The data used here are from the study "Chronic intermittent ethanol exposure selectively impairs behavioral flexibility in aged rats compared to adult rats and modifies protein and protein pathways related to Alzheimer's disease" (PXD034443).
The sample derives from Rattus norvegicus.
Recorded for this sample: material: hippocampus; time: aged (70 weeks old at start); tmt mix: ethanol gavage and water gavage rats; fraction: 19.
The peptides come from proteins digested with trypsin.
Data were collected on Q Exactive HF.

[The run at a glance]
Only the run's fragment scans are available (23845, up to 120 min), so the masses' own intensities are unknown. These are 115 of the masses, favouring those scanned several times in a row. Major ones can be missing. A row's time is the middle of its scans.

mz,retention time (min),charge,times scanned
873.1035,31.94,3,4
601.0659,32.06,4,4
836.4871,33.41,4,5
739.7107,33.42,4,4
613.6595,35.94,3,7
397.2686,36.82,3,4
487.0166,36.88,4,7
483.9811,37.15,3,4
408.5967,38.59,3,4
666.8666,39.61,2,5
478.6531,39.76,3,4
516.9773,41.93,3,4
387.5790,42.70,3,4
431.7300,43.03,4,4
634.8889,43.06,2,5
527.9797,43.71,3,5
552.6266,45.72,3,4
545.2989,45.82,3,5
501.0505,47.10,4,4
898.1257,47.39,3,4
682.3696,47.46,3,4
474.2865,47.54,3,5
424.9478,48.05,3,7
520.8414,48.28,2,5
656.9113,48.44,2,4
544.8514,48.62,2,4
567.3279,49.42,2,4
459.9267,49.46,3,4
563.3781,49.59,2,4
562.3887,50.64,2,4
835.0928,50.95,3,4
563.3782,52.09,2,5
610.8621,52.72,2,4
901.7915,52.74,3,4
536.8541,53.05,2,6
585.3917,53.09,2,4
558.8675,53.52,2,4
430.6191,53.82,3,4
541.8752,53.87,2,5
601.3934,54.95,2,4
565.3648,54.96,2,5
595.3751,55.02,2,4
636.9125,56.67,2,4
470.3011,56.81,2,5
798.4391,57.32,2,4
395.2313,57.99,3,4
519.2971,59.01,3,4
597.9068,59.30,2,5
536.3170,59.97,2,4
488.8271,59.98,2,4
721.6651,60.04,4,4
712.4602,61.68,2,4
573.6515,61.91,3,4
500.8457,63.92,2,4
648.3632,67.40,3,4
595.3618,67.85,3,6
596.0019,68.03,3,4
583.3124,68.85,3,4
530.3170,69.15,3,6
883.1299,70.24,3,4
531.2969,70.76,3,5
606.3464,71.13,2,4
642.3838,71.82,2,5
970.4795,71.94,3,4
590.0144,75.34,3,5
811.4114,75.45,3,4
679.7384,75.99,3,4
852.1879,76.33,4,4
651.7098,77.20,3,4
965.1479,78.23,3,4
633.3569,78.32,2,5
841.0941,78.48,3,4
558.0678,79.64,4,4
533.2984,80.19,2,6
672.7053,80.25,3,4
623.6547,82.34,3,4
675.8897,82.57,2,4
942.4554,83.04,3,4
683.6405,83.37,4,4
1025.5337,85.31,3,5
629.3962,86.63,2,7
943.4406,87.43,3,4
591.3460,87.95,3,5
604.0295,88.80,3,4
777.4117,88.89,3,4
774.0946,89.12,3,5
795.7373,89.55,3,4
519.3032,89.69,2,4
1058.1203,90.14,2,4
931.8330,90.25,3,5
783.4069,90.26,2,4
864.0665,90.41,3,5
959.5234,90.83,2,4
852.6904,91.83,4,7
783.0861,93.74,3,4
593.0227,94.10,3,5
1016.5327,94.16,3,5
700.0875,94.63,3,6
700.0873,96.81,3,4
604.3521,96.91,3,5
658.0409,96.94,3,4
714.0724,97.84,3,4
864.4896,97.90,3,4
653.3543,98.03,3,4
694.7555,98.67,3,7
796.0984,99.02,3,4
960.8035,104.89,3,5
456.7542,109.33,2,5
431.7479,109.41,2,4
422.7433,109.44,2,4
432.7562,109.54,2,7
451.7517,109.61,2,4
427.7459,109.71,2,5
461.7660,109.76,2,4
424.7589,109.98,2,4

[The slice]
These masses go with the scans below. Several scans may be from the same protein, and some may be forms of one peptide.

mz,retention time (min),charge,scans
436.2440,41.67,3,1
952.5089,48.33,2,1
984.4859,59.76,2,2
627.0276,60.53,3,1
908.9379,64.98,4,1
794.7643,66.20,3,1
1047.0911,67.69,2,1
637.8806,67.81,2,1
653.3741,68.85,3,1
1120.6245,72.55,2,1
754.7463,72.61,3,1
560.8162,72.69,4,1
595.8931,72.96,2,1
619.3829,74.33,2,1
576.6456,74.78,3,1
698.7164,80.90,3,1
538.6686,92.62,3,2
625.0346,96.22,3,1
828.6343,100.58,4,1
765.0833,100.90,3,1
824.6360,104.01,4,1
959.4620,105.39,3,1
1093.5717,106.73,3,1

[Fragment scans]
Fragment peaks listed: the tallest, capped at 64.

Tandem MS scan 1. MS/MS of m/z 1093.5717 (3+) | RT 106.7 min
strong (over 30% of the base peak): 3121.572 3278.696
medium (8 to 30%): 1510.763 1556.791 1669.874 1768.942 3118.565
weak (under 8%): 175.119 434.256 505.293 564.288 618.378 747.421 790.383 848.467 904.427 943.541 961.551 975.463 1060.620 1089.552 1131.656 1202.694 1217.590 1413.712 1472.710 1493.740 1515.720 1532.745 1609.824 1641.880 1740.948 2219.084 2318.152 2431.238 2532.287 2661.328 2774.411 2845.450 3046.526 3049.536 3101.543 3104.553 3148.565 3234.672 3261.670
Best match: not identified

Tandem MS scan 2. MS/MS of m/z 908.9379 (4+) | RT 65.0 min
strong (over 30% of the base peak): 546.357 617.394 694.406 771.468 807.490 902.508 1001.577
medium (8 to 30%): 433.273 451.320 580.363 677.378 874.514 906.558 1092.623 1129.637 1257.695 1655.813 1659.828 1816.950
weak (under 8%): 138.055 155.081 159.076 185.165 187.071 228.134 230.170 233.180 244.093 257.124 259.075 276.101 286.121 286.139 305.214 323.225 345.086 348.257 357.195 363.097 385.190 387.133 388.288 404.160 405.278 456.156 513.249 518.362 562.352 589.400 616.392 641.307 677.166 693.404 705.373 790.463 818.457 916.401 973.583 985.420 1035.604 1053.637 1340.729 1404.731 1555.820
Best match: [TMTpro]-QLAPGMVQQM[Oxidation]QSVC[Carbamidomethyl]SDC[Carbamidomethyl]NGEGEVINEK[TMTpro]
Conf.: 99%
Protein: DnaJ homolog subfamily A member 2 (Dnaja2, O35824)
Labelled peaks: 451.320 y1, 580.363 y2, 694.406 y3, 807.490 y4, 906.558 y5, 1035.604 y6, 1092.623 y7, 433.273 b1, 546.357 b2, 617.394 b3, 771.468 b5, 902.508 b6, 1001.577 b7, 1129.637 b8, 1257.695 b9, 1404.731 b10, 562.352 y2-18, 677.378 y3-17, 790.463 y4-17, 1340.729 b10-64, 1555.820 b12-64, 405.278 a1, 518.362 a2, 589.400 a3, 874.514 a6, 973.583 a7, 155.081 internal PG, 159.076 internal GE-28, 187.071 internal GE, 228.134 internal VQ, 244.093 internal NE, 257.124 internal QQ, 276.101 internal QM[Oxidation], 286.121 internal PGM, 286.139 internal GEV, 345.086 internal C[Carbamidomethyl]SD-18, 363.097 internal C[Carbamidomethyl]SD, 385.190 internal PGMV, 404.160 internal QQM[Oxidation], 513.249 internal PGMVQ, 641.307 internal PGMVQQ, 305.214 tag ion

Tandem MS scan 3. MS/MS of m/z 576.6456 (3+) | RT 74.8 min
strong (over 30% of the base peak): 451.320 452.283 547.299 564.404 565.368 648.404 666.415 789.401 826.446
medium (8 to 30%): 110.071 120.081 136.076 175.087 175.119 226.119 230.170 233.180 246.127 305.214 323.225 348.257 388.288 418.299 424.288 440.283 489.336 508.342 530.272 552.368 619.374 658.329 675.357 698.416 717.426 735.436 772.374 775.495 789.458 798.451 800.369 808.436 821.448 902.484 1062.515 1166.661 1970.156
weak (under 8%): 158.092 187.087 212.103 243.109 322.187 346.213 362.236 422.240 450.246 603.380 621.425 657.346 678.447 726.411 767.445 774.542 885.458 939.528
Best match: [TMTpro]-FLTC[Carbamidomethyl]INQPQFR
Conf.: 99%
Protein: Elongation factor 1-gamma (Eef1g, Q68FR6)
Labelled peaks: 175.119 y1, 322.187 y2, 450.246 y3, 547.299 y4, 675.357 y5, 789.401 y6, 902.484 y7, 1062.515 y8, 452.283 b1, 565.368 b2, 666.415 b3, 826.446 b4, 939.528 b5, 158.092 y1-17, 530.272 y4-17, 658.329 y5-17, 772.374 y6-17, 885.458 y7-17, 648.404 b3-18, 808.436 b4-18, 424.288 a1, 798.451 a4, 226.119 internal QP, 243.109 internal NQ, 120.081 imm(F), 305.214 tag ion

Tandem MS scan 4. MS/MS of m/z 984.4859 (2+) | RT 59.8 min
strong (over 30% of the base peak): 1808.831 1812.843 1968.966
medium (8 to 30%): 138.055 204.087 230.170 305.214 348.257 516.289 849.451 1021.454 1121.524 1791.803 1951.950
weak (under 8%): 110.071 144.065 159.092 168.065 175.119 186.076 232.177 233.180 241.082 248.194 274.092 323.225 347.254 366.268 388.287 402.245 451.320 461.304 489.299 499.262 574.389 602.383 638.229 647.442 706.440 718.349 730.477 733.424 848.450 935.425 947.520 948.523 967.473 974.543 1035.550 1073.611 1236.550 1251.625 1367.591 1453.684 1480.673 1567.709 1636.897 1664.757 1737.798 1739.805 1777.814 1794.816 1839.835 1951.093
Best match: [TMTpro]-PSLMDVSSESDNNIR
Conf.: 99%
Protein: HECT-type E3 ubiquitin transferase (Nedd4l, F1LRN8)
Labelled peaks: 175.119 y1, 402.245 y3, 516.289 y4, 718.349 y6, 1021.454 y9, 489.299 b2, 602.383 b3, 733.424 b4, 848.450 b5, 947.520 b6, 499.262 y4-17, 461.304 a2, 574.389 a3, 305.214 tag ion

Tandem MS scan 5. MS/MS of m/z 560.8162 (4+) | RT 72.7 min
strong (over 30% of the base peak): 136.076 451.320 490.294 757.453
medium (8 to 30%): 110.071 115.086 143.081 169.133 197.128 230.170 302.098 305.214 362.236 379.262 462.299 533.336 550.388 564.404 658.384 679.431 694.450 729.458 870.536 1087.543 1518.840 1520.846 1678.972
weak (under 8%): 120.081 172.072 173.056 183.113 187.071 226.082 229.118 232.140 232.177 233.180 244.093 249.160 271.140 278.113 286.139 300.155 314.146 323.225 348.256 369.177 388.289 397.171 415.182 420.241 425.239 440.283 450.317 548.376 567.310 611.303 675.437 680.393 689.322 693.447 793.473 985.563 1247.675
Best match: [TMTpro]-GQAPVIDGELYNEVK[TMTpro]
Conf.: 99%
Protein: Nuclear migration protein nudC (Nudc, Q63525)
Labelled peaks: 451.320 y1, 550.388 y2, 679.431 y3, 793.473 y4, 362.236 b1, 490.294 b2, 658.384 b4, 757.453 b5, 870.536 b6, 985.563 b7, 462.299 a2, 533.336 a3, 729.458 a5, 169.133 internal PV-28, 173.056 internal DG, 187.071 internal GE, 197.128 internal PV, 226.082 internal NE-18, 229.118 internal ID, 244.093 internal NE, 278.113 internal YN, 286.139 internal IDG, 300.155 internal GEL, 302.098 internal DGE, 415.182 internal IDGE, 425.239 internal PVID, 611.303 internal PVIDGE, 136.076 imm(Y), 305.214 tag ion

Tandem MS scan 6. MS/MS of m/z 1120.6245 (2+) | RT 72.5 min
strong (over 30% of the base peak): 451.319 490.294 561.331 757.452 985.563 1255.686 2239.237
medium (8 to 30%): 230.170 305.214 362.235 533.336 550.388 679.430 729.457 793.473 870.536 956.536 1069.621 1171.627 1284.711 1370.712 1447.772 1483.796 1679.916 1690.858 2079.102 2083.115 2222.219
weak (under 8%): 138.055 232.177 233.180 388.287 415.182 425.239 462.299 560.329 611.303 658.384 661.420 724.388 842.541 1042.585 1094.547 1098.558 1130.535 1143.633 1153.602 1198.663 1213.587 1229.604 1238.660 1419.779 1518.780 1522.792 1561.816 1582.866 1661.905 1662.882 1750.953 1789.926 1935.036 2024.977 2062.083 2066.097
The same neutral mass as scan 5, in a different charge state and at about the same time. The peaks in common include that scan's b4, b5, b6, b7, y1, y2, y3 and y4.
Best match: [TMTpro]-GQAPVIDGELYNEVK[TMTpro]
Conf.: 99%
Protein: Nuclear migration protein nudC (Nudc, Q63525)
Labelled peaks: 451.319 y1, 550.388 y2, 679.430 y3, 793.473 y4, 956.536 y5, 1069.621 y6, 1198.663 y7, 1255.686 y8, 1370.712 y9, 1483.796 y10, 1582.866 y11, 1679.916 y12, 1750.953 y13, 362.235 b1, 490.294 b2, 561.331 b3, 658.384 b4, 757.452 b5, 870.536 b6, 985.563 b7, 1042.585 b8, 1171.627 b9, 1284.711 b10, 1447.772 b11, 1561.816 b12, 1690.858 b13, 1789.926 b14, 661.420 y3-18, 1238.660 y8-17, 1661.905 y12-18, 1662.882 y12-17, 462.299 a2, 533.336 a3, 729.457 a5, 842.541 a6, 1143.633 a9, 1419.779 a11, 415.182 internal IDGE, 425.239 internal PVID, 611.303 internal PVIDGE, 305.214 tag ion

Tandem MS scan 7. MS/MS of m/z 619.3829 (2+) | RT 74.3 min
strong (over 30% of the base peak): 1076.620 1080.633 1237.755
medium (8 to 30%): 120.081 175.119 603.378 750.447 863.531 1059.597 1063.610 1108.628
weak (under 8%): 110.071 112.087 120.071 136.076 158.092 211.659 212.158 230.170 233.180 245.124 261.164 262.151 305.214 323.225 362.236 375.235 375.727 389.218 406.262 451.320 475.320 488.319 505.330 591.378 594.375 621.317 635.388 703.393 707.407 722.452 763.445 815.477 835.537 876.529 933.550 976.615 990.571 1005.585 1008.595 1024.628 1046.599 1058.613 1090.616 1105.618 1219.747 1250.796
Best match: [TMTpro]-GIQFLISR
Conf.: 99%
Protein: IQ motif and SEC7 domain-containing protein 3 (Iqsec3, Q76M68)
Labelled peaks: 175.119 y1, 262.151 y2, 375.235 y3, 488.319 y4, 635.388 y5, 763.445 y6, 876.529 y7, 362.236 b1, 475.320 b2, 603.378 b3, 750.447 b4, 863.531 b5, 976.615 b6, 158.092 y1-17, 245.124 y2-17, 722.452 a4, 835.537 a5, 1237.755 prec, 112.087 imm(R-17), 120.081 imm(F), 305.214 tag ion

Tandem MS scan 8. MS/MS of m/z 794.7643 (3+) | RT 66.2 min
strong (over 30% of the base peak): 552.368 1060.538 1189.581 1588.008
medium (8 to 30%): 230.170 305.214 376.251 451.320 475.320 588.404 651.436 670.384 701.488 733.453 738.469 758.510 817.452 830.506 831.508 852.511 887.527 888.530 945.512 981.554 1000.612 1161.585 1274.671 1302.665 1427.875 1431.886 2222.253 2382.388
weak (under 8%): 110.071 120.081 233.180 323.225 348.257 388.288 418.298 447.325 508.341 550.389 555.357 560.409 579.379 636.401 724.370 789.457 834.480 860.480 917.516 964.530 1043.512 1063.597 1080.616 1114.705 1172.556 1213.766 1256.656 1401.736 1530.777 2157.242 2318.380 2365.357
Best match: [TMTpro]-LHDFQDEIVENSVTK[TMTpro]
Conf.: 99%
Protein: E3 ubiquitin protein ligase (Rnf20, D3ZYQ9)
Labelled peaks: 451.320 y1, 552.368 y2, 651.436 y3, 738.469 y4, 852.511 y5, 981.554 y6, 1080.616 y7, 418.298 b1, 555.357 b2, 670.384 b3, 817.452 b4, 945.512 b5, 1060.538 b6, 1189.581 b7, 1302.665 b8, 1401.736 b9, 1530.777 b10, 964.530 y6-17, 1063.597 y7-17, 1043.512 b6-17, 1172.556 b7-17, 789.457 a4, 917.516 a5, 1161.585 a7, 1274.671 a8, 110.071 imm(H), 120.081 imm(F), 305.214 tag ion

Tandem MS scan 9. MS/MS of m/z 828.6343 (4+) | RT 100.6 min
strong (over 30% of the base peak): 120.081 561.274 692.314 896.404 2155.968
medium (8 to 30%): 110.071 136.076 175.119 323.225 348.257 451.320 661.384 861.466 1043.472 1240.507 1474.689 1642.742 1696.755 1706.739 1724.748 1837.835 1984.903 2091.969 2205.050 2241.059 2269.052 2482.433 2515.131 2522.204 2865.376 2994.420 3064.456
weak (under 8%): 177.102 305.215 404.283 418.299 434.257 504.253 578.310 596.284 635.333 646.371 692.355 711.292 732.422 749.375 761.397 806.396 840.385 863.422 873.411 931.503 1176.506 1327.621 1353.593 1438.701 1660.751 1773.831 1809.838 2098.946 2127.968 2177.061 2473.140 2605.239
Best match: [TMTpro]-EGSGGGGGM[Oxidation]DDIFSHIFGGGLFGFMGNQSR
Conf.: 99%
Protein: DnaJ homolog subfamily A member 2 (Dnaja2, O35824)
Labelled peaks: 175.119 y1, 504.253 y4, 561.274 y5, 692.314 y6, 896.404 y8, 1043.472 y9, 1327.621 y13, 1474.689 y14, 434.257 b1, 578.310 b3, 635.333 b4, 692.355 b5, 749.375 b6, 806.396 b7, 863.422 b8, 1240.507 b11, 1353.593 b12, 1724.748 b15, 1837.835 b16, 1984.903 b17, 2098.946 b19, 2155.968 b20, 2269.052 b21, 2473.140 b23, 1176.506 b11-64, 1660.751 b15-64, 1706.739 b15-18, 1773.831 b16-64, 2091.969 b20-64, 2205.050 b21-64, 1696.755 a15, 1809.838 a16, 2127.968 a20, 2241.059 a21, 110.071 imm(H), 120.081 imm(F), 305.215 tag ion

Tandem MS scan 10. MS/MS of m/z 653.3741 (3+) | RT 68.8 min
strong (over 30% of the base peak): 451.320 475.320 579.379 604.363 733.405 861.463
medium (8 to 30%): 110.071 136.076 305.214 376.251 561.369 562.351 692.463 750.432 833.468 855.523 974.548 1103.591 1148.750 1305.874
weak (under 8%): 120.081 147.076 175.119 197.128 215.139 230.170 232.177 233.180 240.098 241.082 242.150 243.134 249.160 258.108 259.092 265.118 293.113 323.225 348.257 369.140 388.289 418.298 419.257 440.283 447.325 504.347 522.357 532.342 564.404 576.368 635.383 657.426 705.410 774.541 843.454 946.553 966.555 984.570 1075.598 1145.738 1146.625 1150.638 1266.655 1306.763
Best match: [TMTpro]-AVEEQIEYLQK[TMTpro]
Conf.: 99%
Protein: E3 ubiquitin protein ligase (Rnf20, D3ZYQ9)
Labelled peaks: 451.320 y1, 579.379 y2, 692.463 y3, 855.523 y4, 984.570 y5, 376.251 b1, 475.320 b2, 604.363 b3, 733.405 b4, 861.463 b5, 974.548 b6, 1103.591 b7, 1266.655 b8, 561.369 y2-18, 562.351 y2-17, 966.555 y5-18, 843.454 b5-18, 348.257 a1, 447.325 a2, 576.368 a3, 705.410 a4, 833.468 a5, 946.553 a6, 1075.598 a7, 215.139 internal IE-28, 240.098 internal EQ-18, 241.082 internal EE-18, 242.150 internal QI, 243.134 internal IE, 258.108 internal EQ, 259.092 internal EE, 265.118 internal EY-28, 293.113 internal EY, 136.076 imm(Y), 305.214 tag ion

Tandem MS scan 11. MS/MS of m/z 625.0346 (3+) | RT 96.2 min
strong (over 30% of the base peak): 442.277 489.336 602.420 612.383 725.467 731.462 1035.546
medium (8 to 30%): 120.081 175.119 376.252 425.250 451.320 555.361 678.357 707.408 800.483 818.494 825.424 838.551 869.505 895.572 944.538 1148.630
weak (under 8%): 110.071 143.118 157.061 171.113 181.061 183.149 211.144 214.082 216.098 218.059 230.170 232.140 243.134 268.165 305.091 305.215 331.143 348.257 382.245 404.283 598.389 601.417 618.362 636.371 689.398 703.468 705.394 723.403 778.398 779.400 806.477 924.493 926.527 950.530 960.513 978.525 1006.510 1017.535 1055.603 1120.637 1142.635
Best match: [TMTpro]-ALLESC[Carbamidomethyl]GLLGLPLGR
Conf.: 99%
Protein: IQ motif and SEC7 domain-containing protein 3 (Iqsec3, Q76M68)
Labelled peaks: 175.119 y1, 232.140 y2, 442.277 y4, 555.361 y5, 612.383 y6, 725.467 y7, 838.551 y8, 895.572 y9, 1055.603 y10, 1142.635 y11, 376.252 b1, 489.336 b2, 602.420 b3, 731.462 b4, 818.494 b5, 978.525 b6, 1035.546 b7, 1148.630 b8, 425.250 y4-17, 800.483 b5-18, 960.513 b6-18, 1017.535 b7-18, 348.257 a1, 703.468 a4, 950.530 a6, 1120.637 a8, 143.118 internal GL-28, 171.113 internal GL, 183.149 internal LP-28, 211.144 internal LP, 218.059 internal C[Carbamidomethyl]G, 243.134 internal LE, 268.165 internal GLP, 305.091 internal SC[Carbamidomethyl]G, 331.143 internal C[Carbamidomethyl]GL, 305.215 tag ion

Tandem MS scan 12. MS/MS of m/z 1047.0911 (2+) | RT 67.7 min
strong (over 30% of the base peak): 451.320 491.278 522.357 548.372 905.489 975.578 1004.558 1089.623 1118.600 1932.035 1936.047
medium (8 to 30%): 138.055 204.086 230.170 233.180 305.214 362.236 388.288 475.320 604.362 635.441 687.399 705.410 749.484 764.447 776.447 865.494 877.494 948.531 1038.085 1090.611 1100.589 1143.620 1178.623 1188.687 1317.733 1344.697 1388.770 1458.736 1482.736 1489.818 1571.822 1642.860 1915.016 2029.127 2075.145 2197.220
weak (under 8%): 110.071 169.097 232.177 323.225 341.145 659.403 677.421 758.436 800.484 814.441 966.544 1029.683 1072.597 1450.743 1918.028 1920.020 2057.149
Best match: [TMTpro]-GLETAEVNPENLAK[TMTpro]
Conf.: 99%
Protein: Zinc finger ZZ-type and EF-hand domain containing 1 (Zzef1, D3ZG78)
Labelled peaks: 451.320 y1, 522.357 y2, 635.441 y3, 749.484 y4, 975.578 y6, 1089.623 y7, 1188.687 y8, 1317.733 y9, 1388.770 y10, 1489.818 y11, 362.236 b1, 475.320 b2, 604.362 b3, 705.410 b4, 776.447 b5, 905.489 b6, 1004.558 b7, 1118.600 b8, 1344.697 b10, 1458.736 b11, 1571.822 b12, 1642.860 b13, 1072.597 y7-17, 687.399 b4-18, 758.436 b5-18, 1100.589 b8-18, 877.494 a6, 1090.611 a8, 1038.085 prec-18(2+), 341.145 internal NPE, 305.214 tag ion

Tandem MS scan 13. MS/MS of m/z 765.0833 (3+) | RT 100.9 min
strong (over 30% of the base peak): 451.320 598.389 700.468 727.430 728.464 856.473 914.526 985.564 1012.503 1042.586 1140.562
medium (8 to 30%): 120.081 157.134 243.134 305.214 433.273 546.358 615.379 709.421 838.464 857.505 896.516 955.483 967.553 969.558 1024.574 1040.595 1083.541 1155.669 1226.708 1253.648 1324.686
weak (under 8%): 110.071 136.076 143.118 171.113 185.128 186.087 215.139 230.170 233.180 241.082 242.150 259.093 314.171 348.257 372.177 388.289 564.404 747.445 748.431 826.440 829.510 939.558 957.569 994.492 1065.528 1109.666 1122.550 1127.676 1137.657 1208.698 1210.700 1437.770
Best match: [TMTpro]-QLS[Phospho]LEGAGLAIEEFK[TMTpro]
Conf.: 99%
Protein: Synergin gamma (Synrg, Q9JKC9)
Labelled peaks: 451.320 y1, 598.389 y2, 727.430 y3, 856.473 y4, 969.558 y5, 1040.595 y6, 1210.700 y8, 433.273 b1, 546.358 b2, 826.440 b4, 955.483 b5, 1012.503 b6, 1083.541 b7, 1140.562 b8, 1253.648 b9, 1324.686 b10, 1437.770 b11, 709.421 y3-18, 838.464 y4-18, 615.379 b3-98, 728.464 b4-98, 857.505 b5-98, 914.526 b6-98, 994.492 b6-18, 985.564 b7-98, 1065.528 b7-18, 1042.586 b8-98, 1122.550 b8-18, 1155.669 b9-98, 1226.708 b10-98, 143.118 internal GL-28, 157.134 internal LA-28, 171.113 internal GL, 185.128 internal LA, 186.087 internal GAG, 215.139 internal LE-28, 241.082 internal EE-18, 242.150 internal AGL, 243.134 internal LE, 259.093 internal EE, 314.171 internal AIE, 372.177 internal IEE, 120.081 imm(F), 305.214 tag ion

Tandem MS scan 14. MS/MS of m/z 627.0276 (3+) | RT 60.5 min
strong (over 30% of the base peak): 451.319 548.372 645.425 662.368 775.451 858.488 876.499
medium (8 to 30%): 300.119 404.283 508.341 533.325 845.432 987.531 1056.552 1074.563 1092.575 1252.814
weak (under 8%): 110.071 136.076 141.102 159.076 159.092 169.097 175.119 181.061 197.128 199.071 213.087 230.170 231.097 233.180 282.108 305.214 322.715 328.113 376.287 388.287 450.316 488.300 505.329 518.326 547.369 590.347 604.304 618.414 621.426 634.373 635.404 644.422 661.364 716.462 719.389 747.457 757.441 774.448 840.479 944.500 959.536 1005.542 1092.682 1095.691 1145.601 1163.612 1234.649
Best match: [TMTpro]-VEELTESAAPPK[TMTpro]
Conf.: 99%
Protein: Uncharacterized protein RGD1308601_predicted (Ark2n, A6KMV4)
Labelled peaks: 451.319 y1, 548.372 y2, 645.425 y3, 716.462 y4, 404.283 b1, 533.325 b2, 662.368 b3, 775.451 b4, 876.499 b5, 1005.542 b6, 1092.575 b7, 1163.612 b8, 1234.649 b9, 757.441 b4-18, 858.488 b5-18, 987.531 b6-18, 1074.563 b7-18, 1145.601 b8-18, 376.287 a1, 505.329 a2, 634.373 a3, 747.457 a4, 141.102 internal AP-28, 159.076 internal SA, 169.097 internal AP, 213.087 internal TE-18, 231.097 internal TE, 305.214 tag ion

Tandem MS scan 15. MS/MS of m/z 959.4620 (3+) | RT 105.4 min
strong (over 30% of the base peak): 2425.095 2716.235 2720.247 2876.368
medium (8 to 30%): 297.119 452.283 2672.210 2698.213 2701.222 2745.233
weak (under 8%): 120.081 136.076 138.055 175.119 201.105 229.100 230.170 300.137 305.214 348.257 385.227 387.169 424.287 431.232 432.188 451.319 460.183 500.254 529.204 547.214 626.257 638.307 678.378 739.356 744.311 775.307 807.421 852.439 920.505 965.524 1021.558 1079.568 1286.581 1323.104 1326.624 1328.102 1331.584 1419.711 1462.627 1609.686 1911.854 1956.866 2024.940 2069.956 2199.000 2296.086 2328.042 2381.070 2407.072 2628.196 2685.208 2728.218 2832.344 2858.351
Best match: no peptide assigned

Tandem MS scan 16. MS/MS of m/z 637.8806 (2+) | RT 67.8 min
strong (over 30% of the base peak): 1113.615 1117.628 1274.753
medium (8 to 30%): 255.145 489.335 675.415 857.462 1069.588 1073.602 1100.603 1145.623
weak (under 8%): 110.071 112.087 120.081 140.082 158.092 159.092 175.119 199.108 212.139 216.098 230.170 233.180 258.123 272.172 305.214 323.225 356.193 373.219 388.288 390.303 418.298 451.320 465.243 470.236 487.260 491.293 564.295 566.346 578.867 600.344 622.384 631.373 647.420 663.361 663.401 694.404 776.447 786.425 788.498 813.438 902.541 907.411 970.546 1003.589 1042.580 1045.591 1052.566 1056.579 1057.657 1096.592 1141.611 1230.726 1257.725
Best match: no reliable match

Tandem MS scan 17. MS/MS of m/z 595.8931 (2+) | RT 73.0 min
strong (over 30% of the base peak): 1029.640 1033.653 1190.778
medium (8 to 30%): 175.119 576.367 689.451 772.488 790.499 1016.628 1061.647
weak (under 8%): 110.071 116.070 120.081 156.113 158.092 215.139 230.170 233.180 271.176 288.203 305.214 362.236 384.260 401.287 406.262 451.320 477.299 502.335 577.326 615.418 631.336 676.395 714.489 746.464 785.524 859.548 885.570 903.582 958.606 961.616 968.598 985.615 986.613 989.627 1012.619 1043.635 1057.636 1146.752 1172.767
Best match: [TMTpro]-TAVLTLIR
Conf.: 99%
Protein: Transforming, acidic coiled-coil containing protein 1 (Tacc1, A0ABK0LGK2)
Labelled peaks: 175.119 y1, 288.203 y2, 401.287 y3, 502.335 y4, 615.418 y5, 714.489 y6, 785.524 y7, 406.262 b1, 477.299 b2, 576.367 b3, 689.451 b4, 790.499 b5, 903.582 b6, 158.092 y1-17, 271.176 y2-17, 384.260 y3-17, 772.488 b5-18, 885.570 b6-18, 1190.778 prec, 305.214 tag ion

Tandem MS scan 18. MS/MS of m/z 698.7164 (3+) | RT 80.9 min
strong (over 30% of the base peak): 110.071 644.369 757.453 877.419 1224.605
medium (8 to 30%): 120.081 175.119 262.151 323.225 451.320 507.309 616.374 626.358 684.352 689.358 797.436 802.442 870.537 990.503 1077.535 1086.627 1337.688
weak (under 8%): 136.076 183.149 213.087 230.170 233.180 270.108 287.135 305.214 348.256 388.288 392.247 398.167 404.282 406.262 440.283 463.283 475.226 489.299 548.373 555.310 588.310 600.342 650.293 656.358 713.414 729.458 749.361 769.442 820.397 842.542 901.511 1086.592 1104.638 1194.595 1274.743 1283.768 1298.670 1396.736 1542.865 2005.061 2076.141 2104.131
Best match: [TMTpro]-TTHLLFSLGAVC[Carbamidomethyl]LDSR
Conf.: 99%
Protein: Zinc finger ZZ-type and EF-hand domain containing 1 (Zzef1, D3ZG78)
Labelled peaks: 175.119 y1, 262.151 y2, 650.293 y5, 749.361 y6, 820.397 y7, 877.419 y8, 990.503 y9, 1077.535 y10, 1224.605 y11, 1337.688 y12, 406.262 b1, 507.309 b2, 644.369 b3, 757.453 b4, 870.537 b5, 1104.638 b7, 1274.743 b9, 489.299 b2-18, 626.358 b3-18, 1086.627 b7-18, 616.374 a3, 729.458 a4, 842.542 a5, 110.071 imm(H), 120.081 imm(F), 305.214 tag ion

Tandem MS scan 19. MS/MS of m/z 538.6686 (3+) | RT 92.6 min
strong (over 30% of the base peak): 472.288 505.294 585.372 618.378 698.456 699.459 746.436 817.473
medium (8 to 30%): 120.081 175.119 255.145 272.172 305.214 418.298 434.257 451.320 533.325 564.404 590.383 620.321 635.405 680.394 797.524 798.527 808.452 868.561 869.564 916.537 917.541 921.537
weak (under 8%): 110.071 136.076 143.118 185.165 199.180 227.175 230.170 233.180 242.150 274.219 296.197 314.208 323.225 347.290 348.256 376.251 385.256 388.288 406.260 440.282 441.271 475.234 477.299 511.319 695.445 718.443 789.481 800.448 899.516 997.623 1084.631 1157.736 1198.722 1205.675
Best match: [TMTpro]-EALQAVILSLPR
Conf.: 99%
Protein: IQ motif and SEC7 domain-containing protein 3 (Iqsec3, Q76M68)
Labelled peaks: 175.119 y1, 272.172 y2, 385.256 y3, 472.288 y4, 585.372 y5, 698.456 y6, 797.524 y7, 868.561 y8, 434.257 b1, 505.294 b2, 618.378 b3, 746.436 b4, 817.473 b5, 916.537 b6, 255.145 y2-17, 800.448 b5-17, 899.516 b6-17, 406.260 a1, 477.299 a2, 590.383 a3, 718.443 a4, 789.481 a5, 199.180 internal IL-28, 227.175 internal IL, 242.150 internal LQ, 296.197 internal ILS-18, 314.208 internal ILS, 305.214 tag ion

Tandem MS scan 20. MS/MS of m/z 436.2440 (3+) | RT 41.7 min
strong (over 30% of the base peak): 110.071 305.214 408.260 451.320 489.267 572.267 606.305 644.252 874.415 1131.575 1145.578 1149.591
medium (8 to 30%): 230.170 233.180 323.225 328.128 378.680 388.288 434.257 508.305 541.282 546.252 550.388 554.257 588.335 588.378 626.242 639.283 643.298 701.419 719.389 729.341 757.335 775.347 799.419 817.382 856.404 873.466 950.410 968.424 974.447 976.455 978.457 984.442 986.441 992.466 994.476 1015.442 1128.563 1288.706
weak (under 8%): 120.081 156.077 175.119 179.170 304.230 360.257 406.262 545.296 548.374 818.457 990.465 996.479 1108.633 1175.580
Best match: no confident match

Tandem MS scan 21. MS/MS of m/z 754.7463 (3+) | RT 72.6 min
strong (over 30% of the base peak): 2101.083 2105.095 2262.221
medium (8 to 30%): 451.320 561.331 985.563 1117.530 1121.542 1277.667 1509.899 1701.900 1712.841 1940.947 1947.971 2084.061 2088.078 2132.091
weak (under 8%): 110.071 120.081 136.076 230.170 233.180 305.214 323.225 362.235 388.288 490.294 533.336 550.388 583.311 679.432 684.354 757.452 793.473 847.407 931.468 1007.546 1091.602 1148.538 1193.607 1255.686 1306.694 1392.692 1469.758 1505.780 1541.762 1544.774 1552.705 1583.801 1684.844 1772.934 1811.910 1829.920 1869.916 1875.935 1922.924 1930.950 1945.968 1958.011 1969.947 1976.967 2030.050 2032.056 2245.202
Relative to scan 5, this peptide measures about 21.98 Da heavier. Recurring here: that scan's b1, b2, b5, b7, y1, y2, y3 and y4.
Best match: [TMTpro]-GQAPVIDGELYNEVK[TMTpro] with a sodium ion in place of a proton (+21.982 Da); the site is not settled
Conf.: 90%
Protein: Nuclear migration protein nudC (Nudc, Q63525)
Labelled peaks: 451.320 y1, 550.388 y2, 679.432 y3, 793.473 y4, 1277.667 y8, 1392.692 y9, 1505.780 y10, 1701.900 y12, 1772.934 y13, 362.235 b1, 490.294 b2, 561.331 b3, 757.452 b5, 985.563 b7, 1193.607 b9, 1306.694 b10, 1469.758 b11, 1583.801 b12, 1712.841 b13, 1811.910 b14, 533.336 a3, 1684.844 a13, 2262.221 prec, 136.076 imm(Y), 305.214 tag ion

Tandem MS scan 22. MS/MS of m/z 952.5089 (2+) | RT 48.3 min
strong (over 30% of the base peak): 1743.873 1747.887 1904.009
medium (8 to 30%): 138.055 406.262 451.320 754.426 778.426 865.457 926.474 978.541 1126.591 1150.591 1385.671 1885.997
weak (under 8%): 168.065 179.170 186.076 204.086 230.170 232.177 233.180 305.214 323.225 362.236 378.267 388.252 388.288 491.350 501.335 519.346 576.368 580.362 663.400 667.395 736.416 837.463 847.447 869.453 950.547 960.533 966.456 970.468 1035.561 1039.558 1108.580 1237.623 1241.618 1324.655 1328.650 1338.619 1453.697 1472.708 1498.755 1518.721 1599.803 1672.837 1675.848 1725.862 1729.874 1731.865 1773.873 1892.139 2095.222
Best match: [TMTpro]-TLGSDSIGDSSEK[TMTpro]
Conf.: 99%
Protein: Splicing regulator ARVCF (Arvcf, B4F7F3)
Labelled peaks: 451.320 y1, 580.362 y2, 667.395 y3, 754.426 y4, 869.453 y5, 926.474 y6, 1039.558 y7, 1126.591 y8, 1241.618 y9, 1328.650 y10, 1385.671 y11, 1498.755 y12, 406.262 b1, 519.346 b2, 576.368 b3, 663.400 b4, 778.426 b5, 865.457 b6, 978.541 b7, 1035.561 b8, 1150.591 b9, 1237.623 b10, 1324.655 b11, 1453.697 b12, 736.416 y4-18, 1108.580 y8-18, 501.335 b2-18, 847.447 b6-18, 960.533 b7-18, 378.267 a1, 491.350 a2, 837.463 a6, 950.547 a7, 1904.009 prec, 305.214 tag ion

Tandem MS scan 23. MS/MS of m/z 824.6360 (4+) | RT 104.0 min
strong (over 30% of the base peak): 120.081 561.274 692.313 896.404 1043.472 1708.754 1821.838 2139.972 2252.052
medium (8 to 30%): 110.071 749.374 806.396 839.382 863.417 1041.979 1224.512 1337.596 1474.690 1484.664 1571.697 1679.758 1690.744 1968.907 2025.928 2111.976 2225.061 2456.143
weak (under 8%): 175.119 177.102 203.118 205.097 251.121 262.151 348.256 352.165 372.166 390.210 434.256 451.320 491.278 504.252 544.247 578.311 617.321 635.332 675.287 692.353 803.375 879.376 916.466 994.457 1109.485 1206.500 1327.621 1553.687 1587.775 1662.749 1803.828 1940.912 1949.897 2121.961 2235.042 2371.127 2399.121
Against scan 9, this peptide measures about 15.99 Da lighter. The peaks in common include that scan's y1, y4, y5, y6, y8, y9, y13 and y14. Moved by the same mass: that scan's b11 to 1224.512, b12 to 1337.596, b15 to 1708.754, b16 to 1821.838, b17 to 1968.907.
Best match: [TMTpro]-EGSGGGGGMDDIFSHIFGGGLFGFMGNQSR
Conf.: 99%
Protein: DnaJ homolog subfamily A member 2 (Dnaja2, O35824)
Labelled peaks: 175.119 y1, 262.151 y2, 390.210 y3, 504.252 y4, 561.274 y5, 692.313 y6, 839.382 y7, 896.404 y8, 1043.472 y9, 1327.621 y13, 1474.690 y14, 1587.775 y15, 434.256 b1, 491.278 b2, 578.311 b3, 635.332 b4, 692.353 b5, 749.374 b6, 806.396 b7, 863.417 b8, 994.457 b9, 1109.485 b10, 1224.512 b11, 1337.596 b12, 1484.664 b13, 1571.697 b14, 1708.754 b15, 1821.838 b16, 1968.907 b17, 2025.928 b18, 1041.979 b19(2+), 2139.972 b20, 544.247 y5-17, 675.287 y6-17, 879.376 y8-17, 1940.912 y18-18, 617.321 b4-18, 1206.500 b11-18, 1553.687 b14-18, 1690.744 b15-18, 1803.828 b16-18, 2121.961 b20-18, 2235.042 b21-18, 2111.976 a20, 177.102 internal FG-28, 205.097 internal FG, 352.165 internal FGF, 372.166 internal FSH, 110.071 imm(H), 120.081 imm(F)

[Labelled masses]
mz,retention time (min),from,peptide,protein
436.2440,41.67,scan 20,unknown,-
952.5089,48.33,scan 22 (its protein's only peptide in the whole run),[TMTpro]-TLGSDSIGDSSEK[TMTpro],Arvcf (rests on one peptide)
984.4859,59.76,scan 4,[TMTpro]-PSLMDVSSESDNNIR,Nedd4l
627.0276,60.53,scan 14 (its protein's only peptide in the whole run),[TMTpro]-VEELTESAAPPK[TMTpro],Ark2n (rests on one peptide)
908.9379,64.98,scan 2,[TMTpro]-QLAPGMVQQM[Oxidation]QSVC[Carbamidomethyl]SDC[Carbamidomethyl]NGEGEVINEK[TMTpro],Dnaja2
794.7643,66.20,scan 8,[TMTpro]-LHDFQDEIVENSVTK[TMTpro],Rnf20
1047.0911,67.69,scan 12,[TMTpro]-GLETAEVNPENLAK[TMTpro],Zzef1
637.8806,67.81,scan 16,unknown,-
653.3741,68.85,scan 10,[TMTpro]-AVEEQIEYLQK[TMTpro],Rnf20
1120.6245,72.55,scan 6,[TMTpro]-GQAPVIDGELYNEVK[TMTpro],Nudc
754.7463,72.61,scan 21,[TMTpro]-GQAPVIDGELYNEVK[TMTpro] with a sodium ion in place of a proton (+21.982 Da) (unlocalised),Nudc
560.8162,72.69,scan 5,[TMTpro]-GQAPVIDGELYNEVK[TMTpro],Nudc
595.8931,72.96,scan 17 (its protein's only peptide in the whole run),[TMTpro]-TAVLTLIR,Tacc1 (rests on one peptide)
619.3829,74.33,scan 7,[TMTpro]-GIQFLISR,Iqsec3
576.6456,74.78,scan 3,[TMTpro]-FLTC[Carbamidomethyl]INQPQFR,Eef1g
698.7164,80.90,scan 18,[TMTpro]-TTHLLFSLGAVC[Carbamidomethyl]LDSR,Zzef1
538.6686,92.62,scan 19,[TMTpro]-EALQAVILSLPR,Iqsec3
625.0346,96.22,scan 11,[TMTpro]-ALLESC[Carbamidomethyl]GLLGLPLGR,Iqsec3
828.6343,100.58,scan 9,[TMTpro]-EGSGGGGGM[Oxidation]DDIFSHIFGGGLFGFMGNQSR,Dnaja2
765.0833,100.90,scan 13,[TMTpro]-QLS[Phospho]LEGAGLAIEEFK[TMTpro],Synrg
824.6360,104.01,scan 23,[TMTpro]-EGSGGGGGMDDIFSHIFGGGLFGFMGNQSR,Dnaja2
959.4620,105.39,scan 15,unknown,-
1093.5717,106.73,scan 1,unknown,-

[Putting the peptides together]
- Scans 2, 9 and 23: 2 peptides of DnaJ homolog subfamily A member 2 (Dnaja2, O35824). These scans cover residues 76-105 and 173-199 of its 412 residues.
- Scans 7, 11 and 19: 3 peptides of IQ motif and SEC7 domain-containing protein 3 (Iqsec3, Q76M68). These scans cover residues 365-379, 622-633 and 671-678 of its 1194 residues.
- Scans 8 and 10: 2 peptides of E3 ubiquitin protein ligase (Rnf20, D3ZYQ9). These scans cover residues 704-714 and 856-870 of its 973 residues.
- Scans 12 and 18: 2 peptides of Zinc finger ZZ-type and EF-hand domain containing 1 (Zzef1, D3ZG78). These scans cover residues 1405-1418 and 2185-2200 of its 2965 residues.